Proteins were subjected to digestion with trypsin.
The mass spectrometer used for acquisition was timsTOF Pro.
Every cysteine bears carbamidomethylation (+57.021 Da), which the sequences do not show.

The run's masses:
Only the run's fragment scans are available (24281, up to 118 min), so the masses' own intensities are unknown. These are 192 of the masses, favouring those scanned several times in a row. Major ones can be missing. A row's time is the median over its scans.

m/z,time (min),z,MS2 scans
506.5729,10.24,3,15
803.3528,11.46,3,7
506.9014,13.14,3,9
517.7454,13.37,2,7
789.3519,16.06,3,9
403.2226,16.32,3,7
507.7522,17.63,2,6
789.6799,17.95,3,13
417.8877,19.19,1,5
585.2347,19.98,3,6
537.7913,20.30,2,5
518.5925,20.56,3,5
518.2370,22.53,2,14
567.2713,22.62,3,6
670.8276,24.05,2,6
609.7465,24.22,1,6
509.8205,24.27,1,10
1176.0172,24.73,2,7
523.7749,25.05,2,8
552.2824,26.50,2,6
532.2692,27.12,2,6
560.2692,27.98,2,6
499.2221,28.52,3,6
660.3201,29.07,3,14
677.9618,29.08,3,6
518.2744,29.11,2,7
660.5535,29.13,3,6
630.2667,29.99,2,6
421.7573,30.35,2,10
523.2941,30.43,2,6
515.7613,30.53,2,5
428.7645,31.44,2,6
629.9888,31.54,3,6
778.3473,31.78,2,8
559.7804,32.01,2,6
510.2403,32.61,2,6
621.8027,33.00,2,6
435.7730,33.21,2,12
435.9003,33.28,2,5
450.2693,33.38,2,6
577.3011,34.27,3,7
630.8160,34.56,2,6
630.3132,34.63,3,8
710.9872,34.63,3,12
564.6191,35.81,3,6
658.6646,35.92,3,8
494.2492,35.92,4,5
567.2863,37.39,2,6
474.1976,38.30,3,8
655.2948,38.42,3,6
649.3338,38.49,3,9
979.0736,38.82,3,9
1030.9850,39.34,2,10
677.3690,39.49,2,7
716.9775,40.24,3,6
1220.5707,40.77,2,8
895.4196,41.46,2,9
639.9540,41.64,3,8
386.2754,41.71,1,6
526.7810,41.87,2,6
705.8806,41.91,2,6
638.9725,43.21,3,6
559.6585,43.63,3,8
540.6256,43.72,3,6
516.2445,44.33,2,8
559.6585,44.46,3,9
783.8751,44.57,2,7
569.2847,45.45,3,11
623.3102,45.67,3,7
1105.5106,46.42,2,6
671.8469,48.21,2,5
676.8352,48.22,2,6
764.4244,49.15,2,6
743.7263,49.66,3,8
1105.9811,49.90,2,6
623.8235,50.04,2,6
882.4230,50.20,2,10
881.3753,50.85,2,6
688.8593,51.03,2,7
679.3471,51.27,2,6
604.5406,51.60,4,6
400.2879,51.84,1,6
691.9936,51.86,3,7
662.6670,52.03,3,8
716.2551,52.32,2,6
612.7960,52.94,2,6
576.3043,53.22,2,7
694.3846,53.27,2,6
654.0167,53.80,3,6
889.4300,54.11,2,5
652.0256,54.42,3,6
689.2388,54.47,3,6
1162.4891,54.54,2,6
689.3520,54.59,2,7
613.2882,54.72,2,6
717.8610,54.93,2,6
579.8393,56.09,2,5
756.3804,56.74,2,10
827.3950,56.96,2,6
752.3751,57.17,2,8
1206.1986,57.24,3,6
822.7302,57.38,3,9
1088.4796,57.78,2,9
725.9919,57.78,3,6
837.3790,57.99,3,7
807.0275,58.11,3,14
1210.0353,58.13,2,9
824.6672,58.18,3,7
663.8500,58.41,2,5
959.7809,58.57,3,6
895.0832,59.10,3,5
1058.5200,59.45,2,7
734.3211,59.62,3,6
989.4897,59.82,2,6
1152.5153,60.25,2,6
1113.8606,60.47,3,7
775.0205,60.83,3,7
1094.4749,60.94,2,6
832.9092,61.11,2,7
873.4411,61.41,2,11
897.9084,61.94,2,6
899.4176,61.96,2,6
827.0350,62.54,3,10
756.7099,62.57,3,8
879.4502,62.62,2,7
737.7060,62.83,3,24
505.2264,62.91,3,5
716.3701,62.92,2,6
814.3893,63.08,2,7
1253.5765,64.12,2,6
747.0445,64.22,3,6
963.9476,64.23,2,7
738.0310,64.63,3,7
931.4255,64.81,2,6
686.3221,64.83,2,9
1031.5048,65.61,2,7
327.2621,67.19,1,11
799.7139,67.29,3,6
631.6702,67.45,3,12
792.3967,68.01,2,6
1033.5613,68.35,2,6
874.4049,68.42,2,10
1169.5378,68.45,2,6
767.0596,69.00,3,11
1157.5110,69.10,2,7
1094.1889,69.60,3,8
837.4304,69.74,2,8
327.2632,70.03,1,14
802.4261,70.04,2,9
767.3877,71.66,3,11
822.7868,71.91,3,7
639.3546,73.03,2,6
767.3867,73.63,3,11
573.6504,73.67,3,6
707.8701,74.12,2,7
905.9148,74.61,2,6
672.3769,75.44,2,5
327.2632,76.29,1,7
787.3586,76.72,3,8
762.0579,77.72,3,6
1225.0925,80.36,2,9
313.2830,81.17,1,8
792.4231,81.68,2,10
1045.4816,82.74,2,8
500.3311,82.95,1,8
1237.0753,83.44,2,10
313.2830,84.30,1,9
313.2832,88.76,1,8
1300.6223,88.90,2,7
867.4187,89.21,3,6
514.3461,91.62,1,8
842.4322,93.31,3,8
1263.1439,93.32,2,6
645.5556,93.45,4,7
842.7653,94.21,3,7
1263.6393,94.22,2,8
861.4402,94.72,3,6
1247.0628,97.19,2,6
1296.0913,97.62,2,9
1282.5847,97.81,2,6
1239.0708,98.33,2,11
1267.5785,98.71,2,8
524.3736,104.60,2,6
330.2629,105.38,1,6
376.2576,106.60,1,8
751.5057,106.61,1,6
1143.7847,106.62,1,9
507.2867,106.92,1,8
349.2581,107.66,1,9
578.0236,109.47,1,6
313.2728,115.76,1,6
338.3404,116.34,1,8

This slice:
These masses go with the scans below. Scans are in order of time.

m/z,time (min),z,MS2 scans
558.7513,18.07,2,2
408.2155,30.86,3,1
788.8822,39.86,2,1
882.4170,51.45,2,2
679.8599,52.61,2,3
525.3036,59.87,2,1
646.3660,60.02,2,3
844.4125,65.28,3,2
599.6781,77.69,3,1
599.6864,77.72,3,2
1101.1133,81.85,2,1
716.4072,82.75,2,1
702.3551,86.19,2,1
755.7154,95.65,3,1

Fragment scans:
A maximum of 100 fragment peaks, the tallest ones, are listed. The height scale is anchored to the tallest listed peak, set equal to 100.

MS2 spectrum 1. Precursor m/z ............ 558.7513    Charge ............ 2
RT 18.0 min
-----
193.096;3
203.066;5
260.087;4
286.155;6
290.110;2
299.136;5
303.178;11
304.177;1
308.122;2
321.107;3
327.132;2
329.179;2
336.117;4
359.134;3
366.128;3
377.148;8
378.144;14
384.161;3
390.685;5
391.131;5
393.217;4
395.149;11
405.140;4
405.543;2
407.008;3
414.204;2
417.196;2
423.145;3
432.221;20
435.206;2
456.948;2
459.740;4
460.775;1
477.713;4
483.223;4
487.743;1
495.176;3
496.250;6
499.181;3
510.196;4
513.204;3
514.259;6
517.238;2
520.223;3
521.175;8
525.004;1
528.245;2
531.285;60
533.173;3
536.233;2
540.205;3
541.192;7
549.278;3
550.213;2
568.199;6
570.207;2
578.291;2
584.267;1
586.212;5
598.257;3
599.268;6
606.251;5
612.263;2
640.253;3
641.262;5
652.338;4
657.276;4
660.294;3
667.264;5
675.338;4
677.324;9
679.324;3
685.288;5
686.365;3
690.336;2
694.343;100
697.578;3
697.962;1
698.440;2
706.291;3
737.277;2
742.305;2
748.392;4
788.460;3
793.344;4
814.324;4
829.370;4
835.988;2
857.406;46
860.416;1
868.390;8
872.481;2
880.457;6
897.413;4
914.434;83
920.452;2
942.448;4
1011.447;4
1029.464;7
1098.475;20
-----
Candidate sequences: unassigned

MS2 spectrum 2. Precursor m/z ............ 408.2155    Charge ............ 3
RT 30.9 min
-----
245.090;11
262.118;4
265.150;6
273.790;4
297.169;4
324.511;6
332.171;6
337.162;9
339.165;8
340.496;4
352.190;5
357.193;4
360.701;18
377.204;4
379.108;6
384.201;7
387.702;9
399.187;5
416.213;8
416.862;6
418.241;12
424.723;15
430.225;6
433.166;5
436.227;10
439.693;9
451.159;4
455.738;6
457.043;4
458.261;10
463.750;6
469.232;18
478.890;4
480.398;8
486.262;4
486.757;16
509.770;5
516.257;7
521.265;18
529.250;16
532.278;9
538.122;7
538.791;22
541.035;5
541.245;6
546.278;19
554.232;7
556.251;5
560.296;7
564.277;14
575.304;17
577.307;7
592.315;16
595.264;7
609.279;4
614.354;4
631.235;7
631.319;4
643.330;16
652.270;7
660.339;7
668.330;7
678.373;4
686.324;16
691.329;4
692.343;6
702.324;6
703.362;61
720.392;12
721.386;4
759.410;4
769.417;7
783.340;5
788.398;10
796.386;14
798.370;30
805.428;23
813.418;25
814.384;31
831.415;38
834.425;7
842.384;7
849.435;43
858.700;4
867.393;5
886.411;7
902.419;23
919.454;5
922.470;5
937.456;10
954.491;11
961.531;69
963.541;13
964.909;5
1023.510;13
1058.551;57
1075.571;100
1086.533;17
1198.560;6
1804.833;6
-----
Candidate sequences:
1. FNLQQNFRR 99%
Ions assigned:
- b2-NH3, 245.090
- b2, 262.118
- y5-NH3^2+, 352.190
- b3-H2O, 357.193
- y5^2+, 360.701
- y6-NH3^2+, 416.213
- y6^2+, 424.723
- b8-NH3^2+, 516.257
- int. QNFR, 546.278
- y4-NH3, 575.304
- b5, 631.319
- y5-NH3, 703.362
- y5, 720.392
- y6-NH3, 831.415
- y7, 961.531
- y8-NH3, 1058.551
- y8, 1075.571

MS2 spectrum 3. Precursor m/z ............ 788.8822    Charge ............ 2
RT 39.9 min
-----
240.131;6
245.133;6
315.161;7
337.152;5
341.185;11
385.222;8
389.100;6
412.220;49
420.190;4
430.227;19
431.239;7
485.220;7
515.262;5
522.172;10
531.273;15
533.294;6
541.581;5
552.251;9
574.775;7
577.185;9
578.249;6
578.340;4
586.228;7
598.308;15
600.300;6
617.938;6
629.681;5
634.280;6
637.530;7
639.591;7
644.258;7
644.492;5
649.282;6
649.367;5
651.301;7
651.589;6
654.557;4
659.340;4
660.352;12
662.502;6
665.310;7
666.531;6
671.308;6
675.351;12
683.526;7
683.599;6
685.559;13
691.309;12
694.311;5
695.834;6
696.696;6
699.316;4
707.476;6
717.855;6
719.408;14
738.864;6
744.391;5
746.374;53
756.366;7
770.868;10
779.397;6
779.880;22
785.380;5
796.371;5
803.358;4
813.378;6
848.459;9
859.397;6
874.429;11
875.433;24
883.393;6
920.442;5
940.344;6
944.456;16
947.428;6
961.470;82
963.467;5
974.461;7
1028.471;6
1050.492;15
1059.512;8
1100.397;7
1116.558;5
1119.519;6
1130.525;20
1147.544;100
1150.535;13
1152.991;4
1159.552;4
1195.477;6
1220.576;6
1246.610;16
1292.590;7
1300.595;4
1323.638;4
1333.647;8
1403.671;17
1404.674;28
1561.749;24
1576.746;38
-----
Candidate sequences:
1. TAASVWSQSQLENR 99%
Ions assigned:
- b5-H2O, 412.220
- b5, 430.227
- y5, 659.340
- y6, 746.374
- parent-H2O^2+, 779.880
- b8-H2O, 813.378
- y7, 874.429
- y8, 961.470
- b10-H2O, 1028.471
- y9-NH3, 1130.525
- y9, 1147.544
- b11, 1159.552
- y10, 1246.610
- y11, 1333.647
- y12, 1404.674

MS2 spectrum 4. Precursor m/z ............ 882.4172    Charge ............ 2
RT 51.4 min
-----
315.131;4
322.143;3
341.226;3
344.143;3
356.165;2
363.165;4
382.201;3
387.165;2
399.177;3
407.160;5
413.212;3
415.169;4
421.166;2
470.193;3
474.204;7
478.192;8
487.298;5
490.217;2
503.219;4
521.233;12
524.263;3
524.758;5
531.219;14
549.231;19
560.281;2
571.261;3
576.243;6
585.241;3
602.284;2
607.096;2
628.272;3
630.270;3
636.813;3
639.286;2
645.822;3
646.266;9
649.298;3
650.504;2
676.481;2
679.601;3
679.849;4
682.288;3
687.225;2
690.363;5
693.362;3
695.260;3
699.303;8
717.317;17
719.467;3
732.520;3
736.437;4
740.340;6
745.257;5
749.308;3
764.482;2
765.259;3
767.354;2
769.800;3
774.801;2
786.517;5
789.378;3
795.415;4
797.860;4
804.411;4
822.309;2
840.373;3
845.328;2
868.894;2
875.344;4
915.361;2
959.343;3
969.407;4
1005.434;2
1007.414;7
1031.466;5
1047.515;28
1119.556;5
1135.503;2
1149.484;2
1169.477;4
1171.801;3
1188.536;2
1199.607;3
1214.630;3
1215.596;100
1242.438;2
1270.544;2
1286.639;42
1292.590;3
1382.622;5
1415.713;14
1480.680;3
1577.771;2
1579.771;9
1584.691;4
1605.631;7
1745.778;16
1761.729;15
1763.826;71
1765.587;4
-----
Candidate sequences:
1. GEYGAAPAPFNSDLQAR 90%
Ions assigned:
- a3, 322.143
- int. YGAA, 363.165
- b4, 407.160
- b5, 478.192
- y4, 487.298
- a6, 521.233
- y9^2+, 524.263
- b6-H2O, 531.219
- b6, 549.231
- b7-H2O, 628.272
- b8-H2O, 699.303
- b8, 717.317
- y15^2+, 789.378
- y9, 1047.515
- y11, 1215.596
- y12, 1286.639
- y15, 1577.771
- parent, 1763.826

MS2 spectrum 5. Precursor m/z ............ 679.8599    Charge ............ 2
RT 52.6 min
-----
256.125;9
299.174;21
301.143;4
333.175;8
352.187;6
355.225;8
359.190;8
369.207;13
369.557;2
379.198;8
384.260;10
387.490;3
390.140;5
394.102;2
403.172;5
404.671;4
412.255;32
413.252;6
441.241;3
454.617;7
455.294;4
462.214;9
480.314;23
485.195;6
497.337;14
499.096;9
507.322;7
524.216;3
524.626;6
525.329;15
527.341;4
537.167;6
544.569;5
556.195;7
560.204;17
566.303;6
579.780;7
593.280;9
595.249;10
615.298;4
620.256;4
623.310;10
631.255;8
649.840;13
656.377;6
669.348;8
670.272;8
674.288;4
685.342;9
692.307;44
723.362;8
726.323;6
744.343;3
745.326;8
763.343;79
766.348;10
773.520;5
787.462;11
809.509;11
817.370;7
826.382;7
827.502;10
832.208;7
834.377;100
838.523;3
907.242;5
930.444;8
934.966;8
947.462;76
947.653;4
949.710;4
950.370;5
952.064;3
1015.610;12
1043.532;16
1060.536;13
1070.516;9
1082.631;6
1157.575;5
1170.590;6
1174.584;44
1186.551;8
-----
Candidate sequences: no reliable match

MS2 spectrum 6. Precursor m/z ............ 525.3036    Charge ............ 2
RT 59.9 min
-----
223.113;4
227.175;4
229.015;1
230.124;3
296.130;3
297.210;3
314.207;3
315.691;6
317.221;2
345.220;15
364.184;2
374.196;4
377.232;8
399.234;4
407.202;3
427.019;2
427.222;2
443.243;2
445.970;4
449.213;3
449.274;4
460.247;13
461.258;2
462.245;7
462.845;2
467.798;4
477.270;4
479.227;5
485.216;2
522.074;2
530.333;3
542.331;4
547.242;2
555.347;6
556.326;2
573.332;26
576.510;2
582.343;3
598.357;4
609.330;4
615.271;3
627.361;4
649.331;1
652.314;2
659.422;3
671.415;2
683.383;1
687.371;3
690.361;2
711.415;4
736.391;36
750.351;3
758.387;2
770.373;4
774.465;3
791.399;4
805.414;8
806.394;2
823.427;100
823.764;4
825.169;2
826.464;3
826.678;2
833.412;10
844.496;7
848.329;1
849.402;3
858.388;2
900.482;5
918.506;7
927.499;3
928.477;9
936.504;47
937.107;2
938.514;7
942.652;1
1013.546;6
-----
Candidate sequences:
1. ILSYLDIGR 99%
Ions assigned:
- b2, 227.175
- b3, 314.207
- y3, 345.220
- int. LSY, 364.184
- a4, 449.274
- y4, 460.247
- b4, 477.270
- y5, 573.332
- b6-H2O, 687.371
- y6, 736.391
- y7-H2O, 805.414
- y7-NH3, 806.394
- y7, 823.427
- y8-H2O, 918.506
- y8, 936.504

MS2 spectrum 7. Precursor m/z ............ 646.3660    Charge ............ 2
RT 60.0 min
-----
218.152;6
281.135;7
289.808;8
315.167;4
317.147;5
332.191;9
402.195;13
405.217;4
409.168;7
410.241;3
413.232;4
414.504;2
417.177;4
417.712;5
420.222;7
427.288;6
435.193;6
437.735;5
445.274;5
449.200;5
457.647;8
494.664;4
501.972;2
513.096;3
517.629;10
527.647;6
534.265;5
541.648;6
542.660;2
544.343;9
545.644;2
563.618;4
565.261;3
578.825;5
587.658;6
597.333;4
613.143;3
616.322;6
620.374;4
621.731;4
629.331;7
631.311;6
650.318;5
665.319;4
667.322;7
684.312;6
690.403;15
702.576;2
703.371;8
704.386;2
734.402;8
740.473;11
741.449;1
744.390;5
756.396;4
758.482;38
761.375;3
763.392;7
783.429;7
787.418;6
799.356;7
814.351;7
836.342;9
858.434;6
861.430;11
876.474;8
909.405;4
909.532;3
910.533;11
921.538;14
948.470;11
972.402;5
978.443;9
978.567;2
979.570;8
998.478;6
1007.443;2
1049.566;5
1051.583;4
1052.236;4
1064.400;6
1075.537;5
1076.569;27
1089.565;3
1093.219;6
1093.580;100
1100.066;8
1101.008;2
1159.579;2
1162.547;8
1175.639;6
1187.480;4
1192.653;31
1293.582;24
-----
Candidate sequences:
1. VVN[+0.9840]GYLTVLNAK 98%
Ions assigned:
- y2, 218.152
- y3-NH3, 315.167
- y3, 332.191
- int. LTVL, 427.288
- y4, 445.274
- int. N[+0.9840]GYL, 449.200
- b5, 534.265
- y5, 544.343
- b6-H2O, 629.331
- y7-H2O, 740.473
- y7-NH3, 741.449
- y7, 758.482
- y8, 921.538
- y9, 978.567
- y10-NH3, 1076.569
- y10, 1093.580
- y11-NH3, 1175.639
- y11, 1192.653

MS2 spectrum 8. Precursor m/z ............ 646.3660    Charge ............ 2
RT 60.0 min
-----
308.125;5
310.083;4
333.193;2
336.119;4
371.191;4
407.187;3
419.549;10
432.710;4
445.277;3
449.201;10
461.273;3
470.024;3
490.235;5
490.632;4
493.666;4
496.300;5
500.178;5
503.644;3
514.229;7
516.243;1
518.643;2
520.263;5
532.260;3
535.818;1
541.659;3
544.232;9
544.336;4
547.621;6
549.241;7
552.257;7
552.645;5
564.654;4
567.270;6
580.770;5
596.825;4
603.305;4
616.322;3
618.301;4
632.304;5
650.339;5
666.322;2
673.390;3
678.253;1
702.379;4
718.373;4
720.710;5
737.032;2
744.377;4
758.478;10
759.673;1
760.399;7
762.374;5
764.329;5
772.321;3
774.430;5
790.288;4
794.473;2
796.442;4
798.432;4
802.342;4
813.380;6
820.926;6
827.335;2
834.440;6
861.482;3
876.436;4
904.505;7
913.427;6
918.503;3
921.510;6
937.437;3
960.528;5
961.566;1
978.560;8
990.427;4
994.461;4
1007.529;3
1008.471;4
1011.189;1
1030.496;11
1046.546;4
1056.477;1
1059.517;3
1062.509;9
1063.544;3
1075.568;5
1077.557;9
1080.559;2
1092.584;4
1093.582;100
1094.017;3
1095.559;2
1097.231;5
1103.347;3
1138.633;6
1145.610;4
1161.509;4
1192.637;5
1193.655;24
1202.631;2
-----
The same precursor as scan 7 and at about the same time. The peaks in common include that scan's y4, y5, y7, y9, y10 and y11.
Candidate sequences:
1. VVN[+0.9840]GYLTVLNAK 99%
Ions assigned:
- int. N[+0.9840]GY, 336.119
- b4, 371.191
- y4, 445.277
- int. N[+0.9840]GYL, 449.201
- y8^2+, 461.273
- b5-H2O, 516.243
- y5, 544.336
- y11^2+, 596.825
- y7, 758.478
- y8-NH3, 904.505
- b9, 960.528
- y9, 978.560
- y10-H2O, 1075.568
- y10, 1093.582
- b11, 1145.610
- y11, 1192.637

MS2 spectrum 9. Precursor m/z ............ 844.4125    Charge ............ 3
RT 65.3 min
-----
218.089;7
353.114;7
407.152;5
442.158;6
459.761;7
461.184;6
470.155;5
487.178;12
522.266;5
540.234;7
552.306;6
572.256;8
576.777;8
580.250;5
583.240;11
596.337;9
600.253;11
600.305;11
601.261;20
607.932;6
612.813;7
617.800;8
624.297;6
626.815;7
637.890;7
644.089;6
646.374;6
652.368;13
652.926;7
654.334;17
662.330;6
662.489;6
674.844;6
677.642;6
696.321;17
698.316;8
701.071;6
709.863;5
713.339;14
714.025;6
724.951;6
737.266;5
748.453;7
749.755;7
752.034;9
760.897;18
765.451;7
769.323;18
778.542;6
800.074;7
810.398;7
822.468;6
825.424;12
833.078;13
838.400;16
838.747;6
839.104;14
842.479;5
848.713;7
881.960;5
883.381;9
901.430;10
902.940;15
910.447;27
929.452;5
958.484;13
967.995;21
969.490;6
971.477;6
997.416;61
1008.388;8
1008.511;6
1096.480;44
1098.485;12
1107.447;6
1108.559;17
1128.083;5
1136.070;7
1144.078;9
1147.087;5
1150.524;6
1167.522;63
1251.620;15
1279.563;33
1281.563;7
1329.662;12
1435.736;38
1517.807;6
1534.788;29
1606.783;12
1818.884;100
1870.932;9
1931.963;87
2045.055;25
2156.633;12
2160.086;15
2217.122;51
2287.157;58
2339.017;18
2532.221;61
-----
Candidate sequences:
1. DEAGNIIPDRAVLAVNNEYTNN[+0.9840]K 80%
2. DEAGNIIPDRAVLAVNNEYTN[+0.9840]NK 15%
Ions assigned (best match):
- int. NEY, 407.152
- b5-NH3, 470.155
- b5, 487.178
- y9-NH3^2+, 540.234
- b11^2+, 576.777
- b6-NH3, 583.240
- b6, 600.253
- b12-NH3^2+, 617.800
- int. PDRAVL, 652.368
- b7-NH3, 696.321
- b14-NH3^2+, 709.863
- b7, 713.339
- y6, 769.323
- b8, 810.398
- parent-H2O^3+, 838.400
- parent-NH3^3+, 838.747
- b17^2+, 881.960
- y7, 883.381
- y16-NH3^2+, 901.430
- y8, 997.416
- y9, 1096.480
- y20^2+, 1108.559
- y21^2+, 1144.078
- y10, 1167.522
- b12, 1251.620
- b14, 1435.736
- b15-NH3, 1517.807
- b15, 1534.788
- y14, 1606.783
- y16, 1818.884
- y17, 1931.963
- y18, 2045.055
- y21, 2287.157

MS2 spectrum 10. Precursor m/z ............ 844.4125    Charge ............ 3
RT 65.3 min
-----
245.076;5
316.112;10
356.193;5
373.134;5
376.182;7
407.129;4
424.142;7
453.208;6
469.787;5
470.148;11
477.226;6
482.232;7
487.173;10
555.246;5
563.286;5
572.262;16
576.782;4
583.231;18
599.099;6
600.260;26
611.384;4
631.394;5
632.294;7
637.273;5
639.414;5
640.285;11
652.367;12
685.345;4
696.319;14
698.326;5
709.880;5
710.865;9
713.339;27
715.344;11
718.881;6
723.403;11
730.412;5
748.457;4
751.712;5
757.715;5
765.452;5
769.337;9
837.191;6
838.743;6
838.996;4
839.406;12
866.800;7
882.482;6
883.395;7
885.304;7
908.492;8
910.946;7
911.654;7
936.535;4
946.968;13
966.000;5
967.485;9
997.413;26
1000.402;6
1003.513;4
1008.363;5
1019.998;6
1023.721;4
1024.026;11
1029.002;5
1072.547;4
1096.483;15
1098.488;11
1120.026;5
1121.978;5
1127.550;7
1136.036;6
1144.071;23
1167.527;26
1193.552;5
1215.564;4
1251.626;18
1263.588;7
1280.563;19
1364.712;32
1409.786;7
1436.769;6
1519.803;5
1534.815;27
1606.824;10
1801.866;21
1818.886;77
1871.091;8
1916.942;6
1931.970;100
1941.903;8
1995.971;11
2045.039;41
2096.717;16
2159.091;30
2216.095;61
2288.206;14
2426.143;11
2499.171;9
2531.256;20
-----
Candidate sequences:
1. DEAGNIIPDRAVLAVNNEYTN[+0.9840]NK 50%
2. DEAGNIIPDRAVLAVNNEYTNN[+0.9840]K 50%
Ions assigned (best match):
- b2, 245.076
- b3, 316.112
- int. AGNI, 356.193
- b4, 373.134
- y3, 376.182
- b5-NH3, 470.148
- y4, 477.226
- b5, 487.173
- a6, 572.262
- b11^2+, 576.782
- b6-NH3, 583.231
- b6, 600.260
- y11-NH3^2+, 632.294
- y5, 640.285
- a7, 685.345
- b7-NH3, 696.319
- b7, 713.339
- y6, 769.337
- parent-NH3^3+, 838.743
- y8, 997.413
- y9, 1096.483
- b21^2+, 1136.036
- y21^2+, 1144.071
- y10, 1167.527
- b12, 1251.626
- y11-NH3, 1263.588
- b13, 1364.712
- b15, 1534.815
- y14, 1606.824
- y16-NH3, 1801.866
- y16, 1818.886
- y17, 1931.970
- y18, 2045.039
- y19, 2159.091
- y20, 2216.095

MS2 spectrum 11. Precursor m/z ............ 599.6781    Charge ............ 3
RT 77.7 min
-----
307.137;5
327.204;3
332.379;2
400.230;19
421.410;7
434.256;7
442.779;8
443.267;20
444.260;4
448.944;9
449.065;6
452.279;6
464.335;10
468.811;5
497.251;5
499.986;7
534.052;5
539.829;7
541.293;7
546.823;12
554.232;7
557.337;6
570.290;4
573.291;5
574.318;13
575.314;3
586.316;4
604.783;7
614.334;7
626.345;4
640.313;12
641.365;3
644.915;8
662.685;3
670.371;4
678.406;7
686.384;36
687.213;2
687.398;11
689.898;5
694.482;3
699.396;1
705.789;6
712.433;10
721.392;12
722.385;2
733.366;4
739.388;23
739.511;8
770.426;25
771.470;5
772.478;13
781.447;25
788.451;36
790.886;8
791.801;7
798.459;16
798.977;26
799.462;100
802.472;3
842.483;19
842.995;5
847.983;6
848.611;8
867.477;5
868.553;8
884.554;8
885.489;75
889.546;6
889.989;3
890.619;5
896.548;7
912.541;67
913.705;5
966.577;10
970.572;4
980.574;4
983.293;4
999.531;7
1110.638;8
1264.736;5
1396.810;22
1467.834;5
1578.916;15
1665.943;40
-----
Candidate sequences:
1. ISSIRELLPTLEQVAK 99%
Ions assigned:
- b7^2+, 400.230
- y8-H2O^2+, 434.256
- b10-H2O^2+, 546.823
- b5, 557.337
- y5, 574.318
- y6-NH3, 670.371
- b6, 686.384
- y6, 687.398
- y12-H2O^2+, 689.898
- y7-H2O, 770.426
- a7, 771.470
- b7-H2O, 781.447
- y7, 788.451
- y14^2+, 798.977
- b7, 799.462
- y15^2+, 842.483
- y8-H2O, 867.477
- a8, 884.554
- y8, 885.489
- b8, 912.541
- y9-H2O, 980.574
- b10, 1110.638
- y12, 1396.810
- y14-H2O, 1578.916
- y15-H2O, 1665.943

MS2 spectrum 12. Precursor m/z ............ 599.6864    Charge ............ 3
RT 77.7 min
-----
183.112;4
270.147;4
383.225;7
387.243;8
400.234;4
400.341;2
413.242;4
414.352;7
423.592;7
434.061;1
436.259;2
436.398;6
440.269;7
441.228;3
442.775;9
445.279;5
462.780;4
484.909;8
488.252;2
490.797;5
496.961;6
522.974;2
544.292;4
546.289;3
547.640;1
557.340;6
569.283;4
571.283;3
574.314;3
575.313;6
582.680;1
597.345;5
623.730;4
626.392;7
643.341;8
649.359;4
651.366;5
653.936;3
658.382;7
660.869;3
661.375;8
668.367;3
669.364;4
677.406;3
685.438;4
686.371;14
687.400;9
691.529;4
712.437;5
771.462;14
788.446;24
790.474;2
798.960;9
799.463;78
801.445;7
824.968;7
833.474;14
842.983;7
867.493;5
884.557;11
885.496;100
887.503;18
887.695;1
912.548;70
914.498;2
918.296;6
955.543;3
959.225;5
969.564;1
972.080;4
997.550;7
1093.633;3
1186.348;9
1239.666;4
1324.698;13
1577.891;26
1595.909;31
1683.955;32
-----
The same precursor as scan 11 and at about the same time. Shared peaks include scan 11's b7, b7^2+, b8, y5, y6, y7, y8 and y14^2+.
Candidate sequences:
1. ISSIRELLPTLEQVAK 99%
Ions assigned:
- b2-H2O, 183.112
- b3-H2O, 270.147
- b4-H2O, 383.225
- b7^2+, 400.234
- y4, 445.279
- y9-H2O^2+, 490.797
- b5, 557.340
- y5, 574.314
- a6, 658.382
- b6-H2O, 668.367
- b6-NH3, 669.364
- b6, 686.371
- y6, 687.400
- y7, 788.446
- y14^2+, 798.960
- b7, 799.463
- y15-H2O^2+, 833.474
- y8-H2O, 867.493
- a8, 884.557
- y8, 885.496
- b8, 912.548
- b10-NH3, 1093.633
- y15, 1683.955

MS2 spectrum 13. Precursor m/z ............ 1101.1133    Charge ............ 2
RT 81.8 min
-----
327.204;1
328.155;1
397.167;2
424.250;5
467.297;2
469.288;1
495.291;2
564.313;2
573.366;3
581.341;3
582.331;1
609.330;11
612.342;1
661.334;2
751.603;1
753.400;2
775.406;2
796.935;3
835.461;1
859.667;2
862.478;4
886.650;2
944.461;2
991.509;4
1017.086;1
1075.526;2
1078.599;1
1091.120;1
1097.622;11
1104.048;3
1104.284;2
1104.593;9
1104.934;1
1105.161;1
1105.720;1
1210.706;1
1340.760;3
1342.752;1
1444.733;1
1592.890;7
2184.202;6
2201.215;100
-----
Candidate sequences:
1. PAIAAANPGVELPNEAITVVVR 90%
Ions assigned:
- b5, 424.250
- a6, 467.297
- b6, 495.291
- y5, 573.366
- b7, 609.330
- b10, 862.478
- b11, 991.509
- y10, 1097.622
- b12, 1104.593
- y11, 1210.706
- b15, 1444.733
- y15, 1592.890
- parent, 2201.215

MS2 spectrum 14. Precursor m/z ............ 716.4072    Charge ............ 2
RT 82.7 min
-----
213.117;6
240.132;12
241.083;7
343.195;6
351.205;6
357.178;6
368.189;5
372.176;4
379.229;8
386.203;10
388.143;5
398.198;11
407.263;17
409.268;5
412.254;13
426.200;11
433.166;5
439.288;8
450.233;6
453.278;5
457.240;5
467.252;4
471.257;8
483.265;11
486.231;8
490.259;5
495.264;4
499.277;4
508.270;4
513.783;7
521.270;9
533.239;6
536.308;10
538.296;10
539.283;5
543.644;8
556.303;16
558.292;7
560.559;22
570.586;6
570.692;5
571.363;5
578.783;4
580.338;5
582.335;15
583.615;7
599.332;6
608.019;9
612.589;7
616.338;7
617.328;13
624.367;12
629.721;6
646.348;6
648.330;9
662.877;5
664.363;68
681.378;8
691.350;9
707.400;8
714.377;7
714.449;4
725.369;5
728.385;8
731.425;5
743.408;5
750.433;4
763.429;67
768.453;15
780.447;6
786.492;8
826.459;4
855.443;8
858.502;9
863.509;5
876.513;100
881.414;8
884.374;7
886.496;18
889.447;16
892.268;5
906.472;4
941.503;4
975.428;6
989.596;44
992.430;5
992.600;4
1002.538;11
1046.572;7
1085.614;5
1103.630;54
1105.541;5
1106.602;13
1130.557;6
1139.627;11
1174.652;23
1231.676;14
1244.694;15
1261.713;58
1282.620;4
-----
Candidate sequences:
1. AVSANLLVQEFIK 99%
Ions assigned:
- b3-H2O, 240.132
- int. SANL, 386.203
- y3, 407.263
- int. ANLL, 412.254
- b5-NH3, 426.200
- y4, 536.308
- b6-H2O, 538.296
- b6-NH3, 539.283
- b6, 556.303
- y5-H2O, 646.348
- y5, 664.363
- parent-H2O^2+, 707.400
- b8-H2O, 750.433
- y6, 763.429
- b8, 768.453
- y7-H2O, 858.502
- y7, 876.513
- y8, 989.596
- y9-H2O, 1085.614
- y9, 1103.630
- y11-NH3, 1244.694
- y11, 1261.713

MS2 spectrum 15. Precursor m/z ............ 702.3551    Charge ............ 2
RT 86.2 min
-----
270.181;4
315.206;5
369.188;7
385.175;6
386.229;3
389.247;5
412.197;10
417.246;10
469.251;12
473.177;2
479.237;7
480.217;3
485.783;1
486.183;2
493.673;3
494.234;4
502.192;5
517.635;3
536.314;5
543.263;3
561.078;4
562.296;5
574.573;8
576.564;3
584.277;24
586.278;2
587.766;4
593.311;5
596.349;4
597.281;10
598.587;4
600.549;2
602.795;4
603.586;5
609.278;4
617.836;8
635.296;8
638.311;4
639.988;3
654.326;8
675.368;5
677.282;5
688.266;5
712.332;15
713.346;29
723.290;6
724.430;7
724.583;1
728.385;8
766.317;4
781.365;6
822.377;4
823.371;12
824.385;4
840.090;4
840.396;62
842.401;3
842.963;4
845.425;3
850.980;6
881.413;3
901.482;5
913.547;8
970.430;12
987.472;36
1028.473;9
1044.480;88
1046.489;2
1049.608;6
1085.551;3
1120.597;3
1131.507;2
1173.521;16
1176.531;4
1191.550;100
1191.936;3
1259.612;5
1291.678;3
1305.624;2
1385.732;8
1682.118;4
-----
Candidate sequences:
1. VLFGFQQDFFR 99%
Ions assigned:
- b4, 417.246
- y3, 469.251
- int. FGFQ, 480.217
- y7^2+, 494.234
- y4, 584.277
- y9-NH3^2+, 587.766
- y5, 712.332
- y6-H2O, 822.377
- y6-NH3, 823.371
- y6, 840.396
- y7-NH3, 970.430
- y8, 1044.480
- y9, 1191.550

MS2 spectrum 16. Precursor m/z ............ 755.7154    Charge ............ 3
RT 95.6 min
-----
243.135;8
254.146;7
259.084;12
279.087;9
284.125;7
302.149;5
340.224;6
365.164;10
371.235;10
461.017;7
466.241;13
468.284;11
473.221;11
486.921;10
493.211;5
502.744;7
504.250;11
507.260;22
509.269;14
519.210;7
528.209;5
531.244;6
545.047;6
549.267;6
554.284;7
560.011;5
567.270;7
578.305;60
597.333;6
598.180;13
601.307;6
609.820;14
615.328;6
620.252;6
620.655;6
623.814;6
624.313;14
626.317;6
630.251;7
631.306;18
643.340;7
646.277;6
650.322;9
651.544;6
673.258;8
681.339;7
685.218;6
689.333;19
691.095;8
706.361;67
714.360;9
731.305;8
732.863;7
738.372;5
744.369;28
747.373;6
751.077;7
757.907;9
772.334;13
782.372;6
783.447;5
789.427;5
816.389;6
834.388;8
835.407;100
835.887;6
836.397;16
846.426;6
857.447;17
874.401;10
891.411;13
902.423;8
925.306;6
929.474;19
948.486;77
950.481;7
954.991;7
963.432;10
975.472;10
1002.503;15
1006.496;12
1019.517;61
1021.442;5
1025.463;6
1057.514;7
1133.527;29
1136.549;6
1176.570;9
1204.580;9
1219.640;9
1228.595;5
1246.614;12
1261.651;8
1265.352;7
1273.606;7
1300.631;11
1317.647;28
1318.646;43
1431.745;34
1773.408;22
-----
Candidate sequences:
1. ITGITEEIM[+15.9949]EIALEQAFNAR 99%
Ions assigned:
- b3-H2O, 254.146
- y8-NH3^2+, 466.241
- b5-H2O, 468.284
- int. ITEE, 473.221
- y4, 507.260
- int. EEIM[+15.9949], 519.210
- y5, 578.305
- b6-H2O, 597.333
- b6, 615.328
- y6-NH3, 689.333
- y6, 706.361
- b7, 744.369
- y7, 835.407
- b8, 857.447
- y8, 948.486
- y9-NH3, 1002.503
- y9, 1019.517
- b10, 1133.527
- b11-H2O, 1228.595
- b11, 1246.614
- y11, 1261.651
- b12, 1317.647
- b12 13C, 1318.646

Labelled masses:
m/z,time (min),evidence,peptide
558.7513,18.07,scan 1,unknown
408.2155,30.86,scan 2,FNLQQNFRR
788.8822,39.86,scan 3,TAASVWSQSQLENR
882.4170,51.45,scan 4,GEYGAAPAPFNSDLQAR
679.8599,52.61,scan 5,unknown
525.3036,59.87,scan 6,ILSYLDIGR
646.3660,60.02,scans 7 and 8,VVN[+0.9840]GYLTVLNAK
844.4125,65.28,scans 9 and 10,DEAGNIIPDRAVLAVNNEYTNN[+0.9840]K (site uncertain)
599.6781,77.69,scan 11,ISSIRELLPTLEQVAK
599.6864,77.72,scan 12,ISSIRELLPTLEQVAK
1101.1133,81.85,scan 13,PAIAAANPGVELPNEAITVVVR
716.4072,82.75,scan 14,AVSANLLVQEFIK
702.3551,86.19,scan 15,VLFGFQQDFFR
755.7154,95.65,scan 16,ITGITEEIM[+15.9949]EIALEQAFNAR